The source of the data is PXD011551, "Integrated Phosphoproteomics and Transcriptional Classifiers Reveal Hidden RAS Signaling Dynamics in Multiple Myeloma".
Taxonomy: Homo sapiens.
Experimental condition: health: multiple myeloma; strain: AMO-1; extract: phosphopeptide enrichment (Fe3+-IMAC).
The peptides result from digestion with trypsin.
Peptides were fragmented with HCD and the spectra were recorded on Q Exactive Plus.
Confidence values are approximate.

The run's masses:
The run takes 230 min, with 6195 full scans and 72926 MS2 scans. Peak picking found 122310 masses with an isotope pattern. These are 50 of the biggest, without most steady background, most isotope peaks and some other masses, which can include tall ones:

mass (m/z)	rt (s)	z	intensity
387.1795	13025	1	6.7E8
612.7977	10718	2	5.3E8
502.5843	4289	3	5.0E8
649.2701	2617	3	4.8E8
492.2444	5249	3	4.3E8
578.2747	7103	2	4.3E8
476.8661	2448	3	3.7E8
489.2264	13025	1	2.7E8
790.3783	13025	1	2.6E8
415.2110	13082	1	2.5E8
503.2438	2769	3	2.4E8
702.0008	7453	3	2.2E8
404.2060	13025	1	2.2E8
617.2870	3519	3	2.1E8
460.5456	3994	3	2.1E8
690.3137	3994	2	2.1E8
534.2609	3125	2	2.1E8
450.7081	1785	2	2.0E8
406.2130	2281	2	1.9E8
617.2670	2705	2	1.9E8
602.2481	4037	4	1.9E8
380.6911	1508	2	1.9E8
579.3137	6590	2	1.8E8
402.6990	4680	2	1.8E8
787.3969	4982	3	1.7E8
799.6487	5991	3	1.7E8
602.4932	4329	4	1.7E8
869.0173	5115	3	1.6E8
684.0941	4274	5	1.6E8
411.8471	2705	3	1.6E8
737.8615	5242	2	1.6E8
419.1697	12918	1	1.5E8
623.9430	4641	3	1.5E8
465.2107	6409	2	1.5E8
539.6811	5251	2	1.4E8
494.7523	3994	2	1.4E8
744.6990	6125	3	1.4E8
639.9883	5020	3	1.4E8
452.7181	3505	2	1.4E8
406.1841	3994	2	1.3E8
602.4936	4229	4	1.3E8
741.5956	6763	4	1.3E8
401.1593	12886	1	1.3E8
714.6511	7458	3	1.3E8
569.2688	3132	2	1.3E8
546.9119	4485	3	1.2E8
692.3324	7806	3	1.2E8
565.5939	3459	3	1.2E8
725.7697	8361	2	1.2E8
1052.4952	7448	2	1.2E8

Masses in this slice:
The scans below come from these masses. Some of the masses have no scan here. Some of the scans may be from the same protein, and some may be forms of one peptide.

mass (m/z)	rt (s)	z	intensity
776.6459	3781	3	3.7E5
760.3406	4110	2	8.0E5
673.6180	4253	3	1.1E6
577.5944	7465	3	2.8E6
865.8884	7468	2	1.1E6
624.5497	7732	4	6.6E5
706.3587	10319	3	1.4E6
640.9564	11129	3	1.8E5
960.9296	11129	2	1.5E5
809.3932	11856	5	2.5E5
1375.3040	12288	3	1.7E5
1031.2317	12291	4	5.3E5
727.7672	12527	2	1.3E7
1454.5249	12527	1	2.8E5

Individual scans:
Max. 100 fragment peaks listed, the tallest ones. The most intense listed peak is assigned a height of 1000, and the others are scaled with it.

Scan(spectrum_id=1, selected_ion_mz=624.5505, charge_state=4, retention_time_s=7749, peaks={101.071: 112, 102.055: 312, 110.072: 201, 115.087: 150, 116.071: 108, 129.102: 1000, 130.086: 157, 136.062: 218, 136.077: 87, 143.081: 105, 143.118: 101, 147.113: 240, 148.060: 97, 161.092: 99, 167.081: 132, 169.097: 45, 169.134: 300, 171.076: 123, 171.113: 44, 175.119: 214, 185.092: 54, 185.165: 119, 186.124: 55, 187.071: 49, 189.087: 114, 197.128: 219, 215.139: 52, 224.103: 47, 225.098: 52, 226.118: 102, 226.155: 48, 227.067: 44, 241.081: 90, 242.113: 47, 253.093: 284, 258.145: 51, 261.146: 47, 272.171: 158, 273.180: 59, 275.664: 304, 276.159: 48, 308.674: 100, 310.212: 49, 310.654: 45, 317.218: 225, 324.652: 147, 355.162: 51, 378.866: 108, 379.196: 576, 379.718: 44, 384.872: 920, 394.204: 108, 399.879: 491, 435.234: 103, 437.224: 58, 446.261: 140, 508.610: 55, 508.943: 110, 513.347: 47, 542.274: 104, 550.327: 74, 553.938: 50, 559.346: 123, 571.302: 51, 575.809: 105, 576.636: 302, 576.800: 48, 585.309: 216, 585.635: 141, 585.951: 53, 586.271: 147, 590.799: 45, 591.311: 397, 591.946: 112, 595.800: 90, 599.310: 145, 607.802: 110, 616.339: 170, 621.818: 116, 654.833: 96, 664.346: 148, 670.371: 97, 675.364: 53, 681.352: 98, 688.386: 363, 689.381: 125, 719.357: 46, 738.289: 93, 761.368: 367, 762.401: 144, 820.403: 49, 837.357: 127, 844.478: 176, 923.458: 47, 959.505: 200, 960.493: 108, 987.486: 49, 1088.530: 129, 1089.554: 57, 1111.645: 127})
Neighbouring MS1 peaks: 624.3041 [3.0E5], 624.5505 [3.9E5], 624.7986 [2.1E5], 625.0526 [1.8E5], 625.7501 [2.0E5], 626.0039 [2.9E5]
Assignments:
* 147.113 = y1
* 317.218 = y3
* 446.261 = y4
* 559.346 = y5
* 688.386 = y6
* 844.478 = y8
* 959.505 = y9
* 129.102 = y1-H2O
* 130.086 = y1-NH3
* 670.371 = y6-H2O
* 542.274 = b10-H3PO4^2
* 590.799 = b11-H3PO4^2
* 654.833 = b12-H3PO4^2
* 719.357 = b13-H3PO4^2
* 101.071 = Imm-Q
* 102.055 = Imm-E
Candidates, best first:
  KIKNENTEGS[+79.9663]PQEDGVELEGLK via the M+1 peak | likely
  KIKNENT[+79.9663]EGSPQEDGVELEGLK via the M+1 peak | long shot
Localization is not certain.
Protein: DNA topoisomerase 2-alpha (TOP2A, P11388)

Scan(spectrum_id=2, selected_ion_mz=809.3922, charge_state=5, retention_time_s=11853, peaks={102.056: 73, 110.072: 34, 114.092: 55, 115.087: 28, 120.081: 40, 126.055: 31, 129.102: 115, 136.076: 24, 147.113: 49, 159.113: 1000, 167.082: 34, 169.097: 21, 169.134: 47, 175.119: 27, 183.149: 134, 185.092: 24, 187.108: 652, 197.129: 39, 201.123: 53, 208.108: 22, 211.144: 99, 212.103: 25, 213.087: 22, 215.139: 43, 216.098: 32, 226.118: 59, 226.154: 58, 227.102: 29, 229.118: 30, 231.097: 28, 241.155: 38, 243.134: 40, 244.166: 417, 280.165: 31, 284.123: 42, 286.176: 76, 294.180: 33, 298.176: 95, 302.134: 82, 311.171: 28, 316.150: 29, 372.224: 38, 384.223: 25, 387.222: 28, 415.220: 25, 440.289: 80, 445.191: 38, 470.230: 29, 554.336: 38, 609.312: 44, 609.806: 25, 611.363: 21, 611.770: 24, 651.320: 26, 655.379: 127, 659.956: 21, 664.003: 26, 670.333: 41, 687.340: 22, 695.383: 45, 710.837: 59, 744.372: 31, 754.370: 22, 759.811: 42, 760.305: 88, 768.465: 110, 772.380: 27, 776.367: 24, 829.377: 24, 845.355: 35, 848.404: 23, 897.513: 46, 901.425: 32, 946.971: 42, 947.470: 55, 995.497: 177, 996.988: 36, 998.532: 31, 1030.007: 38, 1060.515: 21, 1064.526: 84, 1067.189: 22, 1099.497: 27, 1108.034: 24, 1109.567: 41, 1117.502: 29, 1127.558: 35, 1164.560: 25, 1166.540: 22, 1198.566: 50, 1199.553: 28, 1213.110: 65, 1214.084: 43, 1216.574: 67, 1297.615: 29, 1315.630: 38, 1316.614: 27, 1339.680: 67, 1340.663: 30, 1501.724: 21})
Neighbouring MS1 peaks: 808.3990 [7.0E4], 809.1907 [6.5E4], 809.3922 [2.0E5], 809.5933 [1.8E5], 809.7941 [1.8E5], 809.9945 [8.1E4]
Assignments:
* 147.113 = y1
* 244.166 = y2
* 440.289 = y4
* 554.336 = y5
* 655.379 = y6
* 768.465 = y7
* 897.513 = y8
* 998.532 = y9
* 1339.680 = y12
* 670.333 = y12^2
* 946.971 = y17^2
* 995.497 = y18^2
* 664.003 = y18^3
* 187.108 = b2
* 286.176 = b3
* 1315.630 = b13
* 1501.724 = b15
* 129.102 = y1-H2O
* 226.154 = y2-H2O
* 1109.567 = y10-H2O
* 1030.007 = y19-H3PO4^2
* 169.097 = b2-H2O
* 470.230 = b5-H2O
* 1297.615 = b13-H2O
* 159.113 = a2
* 169.134 = int VP-CO
* 183.149 = int PL-CO
* 185.092 = int PD-CO
* 197.129 = int VP
* 201.123 = int LS
* 211.144 = int PL
* 212.103 = int NP
* 213.087 = int PD
* 215.139 = int IT
* 216.098 = int TN
* 229.118 = int DL
* 231.097 = int ET
* 243.134 = int LE
* 280.165 = int PLS-H2O
* 284.123 = int VSD-H2O
* 294.180 = int PVP
* 298.176 = int PLS
* 302.134 = int VSD
* 311.171 = int NPV
* 316.150 = int SDL
* 372.224 = int VKGS
* 415.220 = int VSDL
* 445.191 = int SDLE
* 102.056 = Imm-E
* 110.072 = Imm-H
* 120.081 = Imm-F
* 947.470 = y17^2 iso1
Candidates, best first:
  SVVSDLEADDVKGSVPLSSS[+79.9663]PPATHFPDETEITNPVPK via the M+1 peak | likely
  SVVSDLEADDVKGSVPLS[+79.9663]SSPPATHFPDETEITNPVPK via the M+1 peak | long shot
Localization is not certain.
Protein: DNA topoisomerase 2-alpha (TOP2A, P11388), if the peptide is right

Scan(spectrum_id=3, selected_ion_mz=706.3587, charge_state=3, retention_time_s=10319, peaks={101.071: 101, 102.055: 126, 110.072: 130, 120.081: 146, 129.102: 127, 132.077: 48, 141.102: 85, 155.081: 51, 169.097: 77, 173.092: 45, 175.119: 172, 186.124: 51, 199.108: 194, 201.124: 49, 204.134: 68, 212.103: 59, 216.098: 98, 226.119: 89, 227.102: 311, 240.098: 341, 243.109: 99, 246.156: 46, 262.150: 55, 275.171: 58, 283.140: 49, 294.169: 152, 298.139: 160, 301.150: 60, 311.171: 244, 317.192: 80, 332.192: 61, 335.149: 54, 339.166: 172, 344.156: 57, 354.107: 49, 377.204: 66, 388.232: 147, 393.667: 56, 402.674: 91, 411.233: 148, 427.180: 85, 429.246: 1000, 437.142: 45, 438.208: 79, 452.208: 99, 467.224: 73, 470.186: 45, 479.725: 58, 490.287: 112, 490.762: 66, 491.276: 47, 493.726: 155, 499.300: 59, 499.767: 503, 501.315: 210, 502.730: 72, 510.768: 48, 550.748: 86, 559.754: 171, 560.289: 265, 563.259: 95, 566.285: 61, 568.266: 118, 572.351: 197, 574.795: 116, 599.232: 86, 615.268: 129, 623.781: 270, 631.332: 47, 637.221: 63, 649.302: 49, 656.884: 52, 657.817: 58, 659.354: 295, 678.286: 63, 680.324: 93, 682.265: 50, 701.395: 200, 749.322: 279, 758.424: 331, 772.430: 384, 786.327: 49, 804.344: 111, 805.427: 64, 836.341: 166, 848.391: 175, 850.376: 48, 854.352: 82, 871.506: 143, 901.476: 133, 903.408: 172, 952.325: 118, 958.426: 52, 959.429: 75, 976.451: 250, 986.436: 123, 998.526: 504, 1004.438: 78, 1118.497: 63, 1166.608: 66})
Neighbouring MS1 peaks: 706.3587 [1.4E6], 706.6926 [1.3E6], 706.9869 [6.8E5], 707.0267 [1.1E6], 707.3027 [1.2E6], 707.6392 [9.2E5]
Assignments:
* 204.134 = y2
* 275.171 = y3
* 332.192 = y4
* 429.246 = y5
* 560.289 = y6
* 659.354 = y7
* 758.424 = y8
* 871.506 = y9
* 294.169 = b2
* 804.344 = b6
* 402.674 = b6^2
* 903.408 = b7
* 452.208 = b7^2
* 502.730 = b8^2
* 1118.497 = b9
* 559.754 = b9^2
* 623.781 = b10^2
* 680.324 = b11^2
* 129.102 = y1-H2O
* 186.124 = y2-H2O
* 377.204 = b3-H3PO4
* 490.287 = b4-H3PO4
* 786.327 = b6-H2O
* 393.667 = b6-H2O^2
* 805.427 = b7-H3PO4
* 986.436 = b8-H2O
* 493.726 = b8-H2O^2
* 510.768 = b9-H3PO4^2
* 550.748 = b9-H2O^2
* 574.795 = b10-H3PO4^2
* 615.268 = b10-NH3^2
* 631.332 = b11-H3PO4^2
* 226.119 = int PGA
* 283.140 = int PGAG
* 344.156 = int TNQ
* 101.071 = Imm-Q
* 102.055 = Imm-E
* 110.072 = Imm-H
Candidates, best first:
  RHT[+79.9663]LSEVTNQLVVMPGAGK | very likely
  RHTLS[+79.9663]EVTNQLVVMPGAGK | long shot
Localization is not certain.
Protein: Serine/threonine-protein kinase SIK2 (SIK2, Q9H0K1)

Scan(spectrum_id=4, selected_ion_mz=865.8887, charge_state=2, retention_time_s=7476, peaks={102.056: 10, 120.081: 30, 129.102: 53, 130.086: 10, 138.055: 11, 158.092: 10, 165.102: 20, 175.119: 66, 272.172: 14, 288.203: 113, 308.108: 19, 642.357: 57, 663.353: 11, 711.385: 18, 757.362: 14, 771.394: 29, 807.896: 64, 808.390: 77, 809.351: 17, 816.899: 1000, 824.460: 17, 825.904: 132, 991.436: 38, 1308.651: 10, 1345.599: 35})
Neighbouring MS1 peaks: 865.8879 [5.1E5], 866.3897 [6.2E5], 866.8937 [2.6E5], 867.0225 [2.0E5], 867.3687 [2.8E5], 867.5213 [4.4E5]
Assignments:
* 175.119 = y1
* 288.203 = y2
* 642.357 = y6
* 308.108 = b2
* 158.092 = y1-NH3
* 711.385 = y7-H3PO4
* 824.460 = y8-H3PO4
* 663.353 = y13-H3PO4^2
* 991.436 = b9-H3PO4
* 1345.599 = b13-H3PO4
* 816.899 = prec-H3PO4^2
* 102.056 = Imm-E
* 120.081 = Imm-F
Candidates, best first:
  FC[+57.0215]SNSGRLS[+79.9663]GPAELR | very likely
Protein: Melanoma inhibitory activity protein 2 (MIA2, Q96PC5)

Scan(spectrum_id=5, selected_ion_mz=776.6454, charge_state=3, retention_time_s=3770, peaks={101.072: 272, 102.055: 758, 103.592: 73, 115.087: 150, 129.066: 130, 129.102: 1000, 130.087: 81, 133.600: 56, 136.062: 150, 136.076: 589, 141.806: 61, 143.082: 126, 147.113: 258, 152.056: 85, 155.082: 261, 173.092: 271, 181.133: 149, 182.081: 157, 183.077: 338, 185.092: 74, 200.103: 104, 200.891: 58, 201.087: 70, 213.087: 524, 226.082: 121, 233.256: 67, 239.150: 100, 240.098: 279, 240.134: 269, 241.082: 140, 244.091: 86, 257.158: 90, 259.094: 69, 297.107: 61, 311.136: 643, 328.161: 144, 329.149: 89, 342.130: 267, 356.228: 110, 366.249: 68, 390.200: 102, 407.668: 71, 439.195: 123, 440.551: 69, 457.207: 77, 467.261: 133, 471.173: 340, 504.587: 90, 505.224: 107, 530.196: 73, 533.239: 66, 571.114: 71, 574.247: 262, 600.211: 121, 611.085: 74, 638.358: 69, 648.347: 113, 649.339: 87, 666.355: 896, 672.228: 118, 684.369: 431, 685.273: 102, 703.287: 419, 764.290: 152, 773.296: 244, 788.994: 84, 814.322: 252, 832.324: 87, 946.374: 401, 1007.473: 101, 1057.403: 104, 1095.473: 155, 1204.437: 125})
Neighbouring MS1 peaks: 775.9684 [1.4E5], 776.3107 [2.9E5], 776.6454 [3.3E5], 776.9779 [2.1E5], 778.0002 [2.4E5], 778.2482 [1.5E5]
Assignments:
* 147.113 = y1
* 390.200 = y3
* 505.224 = y4
* 672.228 = y5
* 201.087 = b2
* 329.149 = b3
* 457.207 = b4
* 684.369 = b6
* 129.102 = y1-H2O
* 130.087 = y1-NH3
* 574.247 = y5-H3PO4
* 703.287 = y6-H3PO4
* 832.324 = y7-H3PO4
* 946.374 = y8-H3PO4
* 1204.437 = y10-H3PO4
* 773.296 = y13-H3PO4^2
* 183.077 = b2-H2O
* 311.136 = b3-H2O
* 439.195 = b4-H2O
* 666.355 = b6-H2O
* 1007.473 = b9-H2O
* 102.055 = a1
* 173.092 = a2
* 185.092 = int PD-CO
* 200.103 = int AQ
* 213.087 = int PD
* 226.082 = int EN-H2O
* 241.082 = int EE-H2O
* 244.091 = int EN
* 259.094 = int EE
* 328.161 = int AQQ
* 342.130 = int PDE
* 356.228 = int QKV
* 471.173 = int PDEE
* 101.072 = Imm-Q
Candidates, best first:
  EAQQKVPDEEENEES[+79.9663]DNEK via the M+1 peak | near certain
Protein: DNA topoisomerase 2-alpha (TOP2A, P11388)

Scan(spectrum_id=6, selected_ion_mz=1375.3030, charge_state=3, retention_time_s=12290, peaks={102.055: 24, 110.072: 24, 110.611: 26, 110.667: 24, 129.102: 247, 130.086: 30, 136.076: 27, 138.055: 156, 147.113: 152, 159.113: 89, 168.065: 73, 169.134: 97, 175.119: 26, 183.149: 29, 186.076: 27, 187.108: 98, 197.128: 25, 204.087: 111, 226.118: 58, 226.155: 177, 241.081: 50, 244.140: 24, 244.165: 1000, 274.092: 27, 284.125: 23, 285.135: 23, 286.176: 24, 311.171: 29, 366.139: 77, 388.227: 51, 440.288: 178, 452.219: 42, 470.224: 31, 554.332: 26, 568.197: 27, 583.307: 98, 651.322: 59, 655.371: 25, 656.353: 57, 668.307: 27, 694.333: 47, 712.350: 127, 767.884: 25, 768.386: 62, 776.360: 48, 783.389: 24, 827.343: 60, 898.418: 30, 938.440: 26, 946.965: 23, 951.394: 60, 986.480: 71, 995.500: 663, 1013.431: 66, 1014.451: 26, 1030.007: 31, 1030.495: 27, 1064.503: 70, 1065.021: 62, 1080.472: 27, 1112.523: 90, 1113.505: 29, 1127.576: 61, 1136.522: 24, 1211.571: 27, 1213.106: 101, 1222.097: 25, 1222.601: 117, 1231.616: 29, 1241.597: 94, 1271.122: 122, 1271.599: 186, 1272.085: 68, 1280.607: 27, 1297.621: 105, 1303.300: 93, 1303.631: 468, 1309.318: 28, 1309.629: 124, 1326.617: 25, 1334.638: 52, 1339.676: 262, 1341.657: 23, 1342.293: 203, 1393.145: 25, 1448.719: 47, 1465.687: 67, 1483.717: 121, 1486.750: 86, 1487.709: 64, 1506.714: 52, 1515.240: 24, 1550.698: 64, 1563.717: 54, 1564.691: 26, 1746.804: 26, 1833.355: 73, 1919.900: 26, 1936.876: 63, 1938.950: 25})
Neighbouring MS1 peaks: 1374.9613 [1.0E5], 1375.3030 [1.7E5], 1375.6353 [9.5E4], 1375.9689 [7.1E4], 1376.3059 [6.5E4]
Assignments:
* 147.113 = y1
* 244.165 = y2
* 440.288 = y4
* 554.332 = y5
* 655.371 = y6
* 1127.576 = y10
* 1339.676 = y12
* 1486.750 = y13
* 946.965 = y17^2
* 995.500 = y18^2
* 1271.122 = y23^2
* 187.108 = b2
* 286.176 = b3
* 568.197 = b5
* 129.102 = y1-H2O
* 130.086 = y1-NH3
* 226.155 = y2-H2O
* 986.480 = y18-H2O^2
* 1030.007 = y19-H3PO4^2
* 1113.505 = y20-H2O^2
* 1222.097 = y23-H3PO4^2
* 470.224 = b5-H3PO4
* 583.307 = b6-H3PO4
* 712.350 = b7-H3PO4
* 783.389 = b8-H3PO4
* 898.418 = b9-H3PO4
* 1013.431 = b10-H3PO4
* 1112.523 = b11-H3PO4
* 1297.621 = b13-H3PO4
* 1483.717 = b15-H3PO4
* 1563.717 = b15-H2O
* 1564.691 = b15-NH3
* 159.113 = a2
* 169.134 = int VP-CO
* 197.128 = int VP
* 285.135 = int HF
* 311.171 = int NPV
* 651.322 = int PPATHF
* 102.055 = Imm-E
* 110.072 = Imm-H
* 1222.601 = y23-H3PO4^2 iso1
Candidates, best first:
  SVVS[+79.9663]DLEADDVKGSVPLSSS[+79.9663]PPATHFPDETEITNPVPK via the M+2 peak | likely
  S[+79.9663]VVSDLEADDVKGSVPLSSS[+79.9663]PPATHFPDETEITNPVPK via the M+2 peak | long shot
  SVVS[+79.9663]DLEADDVKGSVPLS[+79.9663]SSPPATHFPDETEITNPVPK via the M+2 peak | long shot
Localization is not certain.
Protein: DNA topoisomerase 2-alpha (TOP2A, P11388)

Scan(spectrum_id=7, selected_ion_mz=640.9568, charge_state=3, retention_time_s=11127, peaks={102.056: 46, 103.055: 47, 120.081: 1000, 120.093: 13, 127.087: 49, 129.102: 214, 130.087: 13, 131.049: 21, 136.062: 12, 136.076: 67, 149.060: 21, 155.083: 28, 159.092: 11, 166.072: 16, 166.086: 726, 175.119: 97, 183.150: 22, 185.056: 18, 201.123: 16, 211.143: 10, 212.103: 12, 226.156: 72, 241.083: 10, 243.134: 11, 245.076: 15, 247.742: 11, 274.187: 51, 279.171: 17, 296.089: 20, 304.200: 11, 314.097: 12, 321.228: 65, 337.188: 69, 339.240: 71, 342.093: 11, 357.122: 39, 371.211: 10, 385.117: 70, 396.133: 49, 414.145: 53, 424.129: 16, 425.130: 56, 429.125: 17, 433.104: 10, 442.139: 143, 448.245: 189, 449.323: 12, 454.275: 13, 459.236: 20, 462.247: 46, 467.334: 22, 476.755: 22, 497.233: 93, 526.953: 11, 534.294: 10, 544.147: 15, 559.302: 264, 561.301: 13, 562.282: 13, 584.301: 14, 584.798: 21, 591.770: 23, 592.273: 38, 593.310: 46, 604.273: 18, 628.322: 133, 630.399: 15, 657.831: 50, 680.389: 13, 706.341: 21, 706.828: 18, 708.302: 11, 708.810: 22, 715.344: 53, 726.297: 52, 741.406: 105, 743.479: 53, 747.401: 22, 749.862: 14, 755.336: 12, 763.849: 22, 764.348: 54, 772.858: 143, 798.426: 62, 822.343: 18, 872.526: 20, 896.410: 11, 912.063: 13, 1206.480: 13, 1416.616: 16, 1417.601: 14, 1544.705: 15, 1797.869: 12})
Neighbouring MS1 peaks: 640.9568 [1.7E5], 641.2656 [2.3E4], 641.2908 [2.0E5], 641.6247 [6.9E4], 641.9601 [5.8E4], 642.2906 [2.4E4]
Assignments:
* 166.086 = y1
* 279.171 = y2
* 226.156 = b2
* 339.240 = b3
* 467.334 = b4
* 630.399 = b5
* 743.479 = b6
* 872.526 = b7
* 706.828 = b11^2
* 321.228 = b3-H2O
* 449.323 = b4-H2O
* 593.310 = b10-H3PO4^2
* 657.831 = b11-H3PO4^2
* 715.344 = b12-H3PO4^2
* 755.336 = b12-H2O^2
* 1544.705 = b13-H3PO4
* 772.858 = b13-H3PO4^2
* 183.150 = int PI-CO
* 211.143 = int PI
* 243.134 = int LE
* 245.076 = int DE
* 534.294 = int KYLE
* 102.056 = Imm-E
* 120.081 = Imm-F
* 136.076 = Imm-Y
Candidates, best first:
  KPIKYLEES[+79.9663]DEDDLF | near certain
Protein: DNA topoisomerase 2-alpha (TOP2A, P11388)

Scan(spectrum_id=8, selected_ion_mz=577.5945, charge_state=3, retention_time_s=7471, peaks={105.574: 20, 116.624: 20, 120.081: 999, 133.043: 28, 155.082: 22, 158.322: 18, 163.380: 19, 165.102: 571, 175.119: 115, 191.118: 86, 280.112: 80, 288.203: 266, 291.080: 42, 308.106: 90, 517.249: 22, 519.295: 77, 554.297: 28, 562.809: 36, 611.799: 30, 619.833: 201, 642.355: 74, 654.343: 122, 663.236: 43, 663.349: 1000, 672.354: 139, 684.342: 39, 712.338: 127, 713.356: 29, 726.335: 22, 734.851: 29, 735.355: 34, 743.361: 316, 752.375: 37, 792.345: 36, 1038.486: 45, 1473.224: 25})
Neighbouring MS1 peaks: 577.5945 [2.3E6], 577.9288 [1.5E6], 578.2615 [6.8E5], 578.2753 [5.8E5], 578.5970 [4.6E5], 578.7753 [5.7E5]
The same neutral mass as scan 4, in a different charge state and at about the same time. The peaks in common include scan 4's b2, y1, y2 and y6.
Assignments:
* 175.119 = y1
* 288.203 = y2
* 642.355 = y6
* 611.799 = y11^2
* 712.338 = y13^2
* 792.345 = y14^2
* 308.106 = b2
* 519.295 = y10-H3PO4^2
* 562.809 = y11-H3PO4^2
* 619.833 = y12-H3PO4^2
* 663.349 = y13-H3PO4^2
* 743.361 = y14-H3PO4^2
* 280.112 = a2
* 155.082 = int GP
* 120.081 = Imm-F
* 133.043 = Imm-C(cam)
Candidates, best first:
  FC[+57.0215]SNSGRLS[+79.9663]GPAELR | very likely
Protein: Melanoma inhibitory activity protein 2 (MIA2, Q96PC5)

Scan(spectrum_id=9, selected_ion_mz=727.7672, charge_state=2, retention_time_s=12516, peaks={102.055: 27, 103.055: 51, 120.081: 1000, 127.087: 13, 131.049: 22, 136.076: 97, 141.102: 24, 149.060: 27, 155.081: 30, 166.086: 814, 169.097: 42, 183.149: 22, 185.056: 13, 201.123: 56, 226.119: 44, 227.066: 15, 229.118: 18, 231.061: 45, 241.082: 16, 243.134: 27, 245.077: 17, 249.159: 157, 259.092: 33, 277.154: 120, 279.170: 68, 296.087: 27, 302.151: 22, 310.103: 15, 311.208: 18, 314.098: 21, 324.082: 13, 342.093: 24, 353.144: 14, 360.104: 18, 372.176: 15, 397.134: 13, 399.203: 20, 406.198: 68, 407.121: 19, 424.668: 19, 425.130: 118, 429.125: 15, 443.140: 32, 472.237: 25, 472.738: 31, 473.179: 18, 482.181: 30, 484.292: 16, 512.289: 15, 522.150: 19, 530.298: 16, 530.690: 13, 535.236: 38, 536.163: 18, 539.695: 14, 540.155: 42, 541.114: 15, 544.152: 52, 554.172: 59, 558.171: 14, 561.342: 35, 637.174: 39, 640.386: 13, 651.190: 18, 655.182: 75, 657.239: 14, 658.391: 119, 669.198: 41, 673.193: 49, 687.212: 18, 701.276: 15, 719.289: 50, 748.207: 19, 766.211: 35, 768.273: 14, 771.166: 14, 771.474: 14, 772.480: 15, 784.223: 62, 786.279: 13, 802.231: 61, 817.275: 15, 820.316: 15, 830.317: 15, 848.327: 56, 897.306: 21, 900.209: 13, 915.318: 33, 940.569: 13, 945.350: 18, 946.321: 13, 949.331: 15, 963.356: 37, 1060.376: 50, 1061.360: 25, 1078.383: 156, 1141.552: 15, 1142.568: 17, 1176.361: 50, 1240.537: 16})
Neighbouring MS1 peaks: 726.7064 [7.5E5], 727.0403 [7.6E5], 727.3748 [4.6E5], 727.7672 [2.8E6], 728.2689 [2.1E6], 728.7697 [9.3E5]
Compared with scan 7, this peptide measures about 466.33 Da lighter. The peaks in common include that scan's y1 and y2. Moved by the same mass: that scan's b6 to 277.154 (b2 here), b7 to 406.198 (b3 here).
Assignments:
* 166.086 = y1
* 279.170 = y2
* 277.154 = b2
* 406.198 = b3
* 535.236 = b4
* 1176.361 = b9
* 719.289 = b6-H3PO4
* 848.327 = b7-H3PO4
* 963.356 = b8-H3PO4
* 1078.383 = b9-H3PO4
* 249.159 = a2
* 201.123 = int DL-CO
* 227.066 = int DE-H2O
* 229.118 = int DL
* 231.061 = int DD
* 241.082 = int EE-H2O
* 243.134 = int LE
* 245.077 = int DE
* 259.092 = int EE
* 342.093 = int DED-H2O
* 360.104 = int DED
* 372.176 = int LEE
* 541.114 = int EES[+79.9663]D
* 102.055 = Imm-E
* 120.081 = Imm-F
* 136.076 = Imm-Y
Candidates, best first:
  YLEES[+79.9663]DEDDLF | near certain
Protein: DNA topoisomerase 2-alpha (TOP2A, P11388)

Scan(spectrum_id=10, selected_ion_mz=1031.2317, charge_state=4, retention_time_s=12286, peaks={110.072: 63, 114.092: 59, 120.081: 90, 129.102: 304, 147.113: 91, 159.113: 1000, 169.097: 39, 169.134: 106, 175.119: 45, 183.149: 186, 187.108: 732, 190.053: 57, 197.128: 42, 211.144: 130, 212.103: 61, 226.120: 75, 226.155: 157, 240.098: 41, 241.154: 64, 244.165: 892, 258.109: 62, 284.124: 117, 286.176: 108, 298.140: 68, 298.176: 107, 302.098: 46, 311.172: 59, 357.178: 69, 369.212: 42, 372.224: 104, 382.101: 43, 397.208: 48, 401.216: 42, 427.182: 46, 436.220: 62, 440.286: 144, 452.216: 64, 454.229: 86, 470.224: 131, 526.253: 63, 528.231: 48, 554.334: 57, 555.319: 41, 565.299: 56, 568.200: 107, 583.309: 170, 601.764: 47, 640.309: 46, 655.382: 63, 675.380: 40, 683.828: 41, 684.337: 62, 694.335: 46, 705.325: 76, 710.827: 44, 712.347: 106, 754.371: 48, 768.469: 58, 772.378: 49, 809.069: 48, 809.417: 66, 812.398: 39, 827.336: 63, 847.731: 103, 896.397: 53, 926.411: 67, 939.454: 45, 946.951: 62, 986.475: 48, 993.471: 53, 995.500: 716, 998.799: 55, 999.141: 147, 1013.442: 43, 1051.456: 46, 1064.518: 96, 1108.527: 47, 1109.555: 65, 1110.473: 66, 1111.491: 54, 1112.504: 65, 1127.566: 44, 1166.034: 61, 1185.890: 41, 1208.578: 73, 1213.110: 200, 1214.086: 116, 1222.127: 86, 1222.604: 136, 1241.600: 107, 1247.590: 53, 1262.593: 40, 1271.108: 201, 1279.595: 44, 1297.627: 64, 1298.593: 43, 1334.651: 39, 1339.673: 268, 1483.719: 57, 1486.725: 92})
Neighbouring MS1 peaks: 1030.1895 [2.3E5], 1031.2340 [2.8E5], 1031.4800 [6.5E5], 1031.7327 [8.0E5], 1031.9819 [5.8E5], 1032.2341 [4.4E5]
Assignments:
* 147.113 = y1
* 244.165 = y2
* 440.286 = y4
* 554.334 = y5
* 655.382 = y6
* 768.469 = y7
* 1339.673 = y12
* 1486.725 = y13
* 812.398 = y14^2
* 995.500 = y18^2
* 1166.034 = y21^2
* 1271.108 = y23^2
* 847.731 = y23^3
* 1279.595 = y35^3
* 187.108 = b2
* 286.176 = b3
* 568.200 = b5
* 129.102 = y1-H2O
* 226.155 = y2-H2O
* 1222.127 = y23-H3PO4^2
* 1262.593 = y23-NH3^2
* 169.097 = b2-H2O
* 470.224 = b5-H3PO4
* 583.309 = b6-H3PO4
* 712.347 = b7-H3PO4
* 1013.442 = b10-H3PO4
* 1112.504 = b11-H3PO4
* 1297.627 = b13-H3PO4
* 1483.719 = b15-H3PO4
* 159.113 = a2
* 169.134 = int VP-CO
* 183.149 = int PL-CO
* 197.128 = int VP
* 211.144 = int PL
* 212.103 = int NP
* 298.176 = int PLS
* 302.098 = int ADD
* 311.172 = int NPV
* 372.224 = int VKGS
* 382.101 = int VS[+79.9663]D
* 110.072 = Imm-H
* 120.081 = Imm-F
Candidates, best first:
  SVVS[+79.9663]DLEADDVKGSVPLSSS[+79.9663]PPATHFPDETEITNPVPK | likely
  SVVS[+79.9663]DLEADDVKGSVPLS[+79.9663]SSPPATHFPDETEITNPVPK | long shot
  SVVS[+79.9663]DLEADDVKGSVPLSS[+79.9663]SPPATHFPDETEITNPVPK | long shot
Localization is not certain.
Protein: DNA topoisomerase 2-alpha (TOP2A, P11388)

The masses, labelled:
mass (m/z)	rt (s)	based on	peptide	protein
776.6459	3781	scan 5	EAQQKVPDEEENEES[+79.9663]DNEK via the M+1 peak	TOP2A
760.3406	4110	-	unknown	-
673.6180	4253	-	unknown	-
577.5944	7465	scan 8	FC[+57.0215]SNSGRLS[+79.9663]GPAELR	MIA2
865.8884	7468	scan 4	FC[+57.0215]SNSGRLS[+79.9663]GPAELR	MIA2
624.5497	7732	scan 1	KIKNENTEGS[+79.9663]PQEDGVELEGLK via the M+1 peak (site uncertain)	TOP2A
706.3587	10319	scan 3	RHT[+79.9663]LSEVTNQLVVMPGAGK (site uncertain)	SIK2
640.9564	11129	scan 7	KPIKYLEES[+79.9663]DEDDLF	TOP2A
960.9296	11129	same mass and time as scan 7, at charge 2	KPIKYLEES[+79.9663]DEDDLF	TOP2A
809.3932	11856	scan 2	SVVSDLEADDVKGSVPLSSS[+79.9663]PPATHFPDETEITNPVPK via the M+1 peak (uncertain)	TOP2A, if the peptide is right
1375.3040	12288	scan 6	SVVS[+79.9663]DLEADDVKGSVPLSSS[+79.9663]PPATHFPDETEITNPVPK via the M+2 peak (site uncertain)	TOP2A
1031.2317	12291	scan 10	SVVS[+79.9663]DLEADDVKGSVPLSSS[+79.9663]PPATHFPDETEITNPVPK (site uncertain)	TOP2A
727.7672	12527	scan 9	YLEES[+79.9663]DEDDLF	TOP2A
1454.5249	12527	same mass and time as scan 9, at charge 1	YLEES[+79.9663]DEDDLF	TOP2A

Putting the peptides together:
- Scans 1, 5, 6, 7, 9 and 10: 5 peptides of DNA topoisomerase 2-alpha (TOP2A, P11388). These scans cover residues 1092-1110, 1238-1259, 1374-1411 and 1517-1531 of its 1531 residues. Scan 2 may belong here too.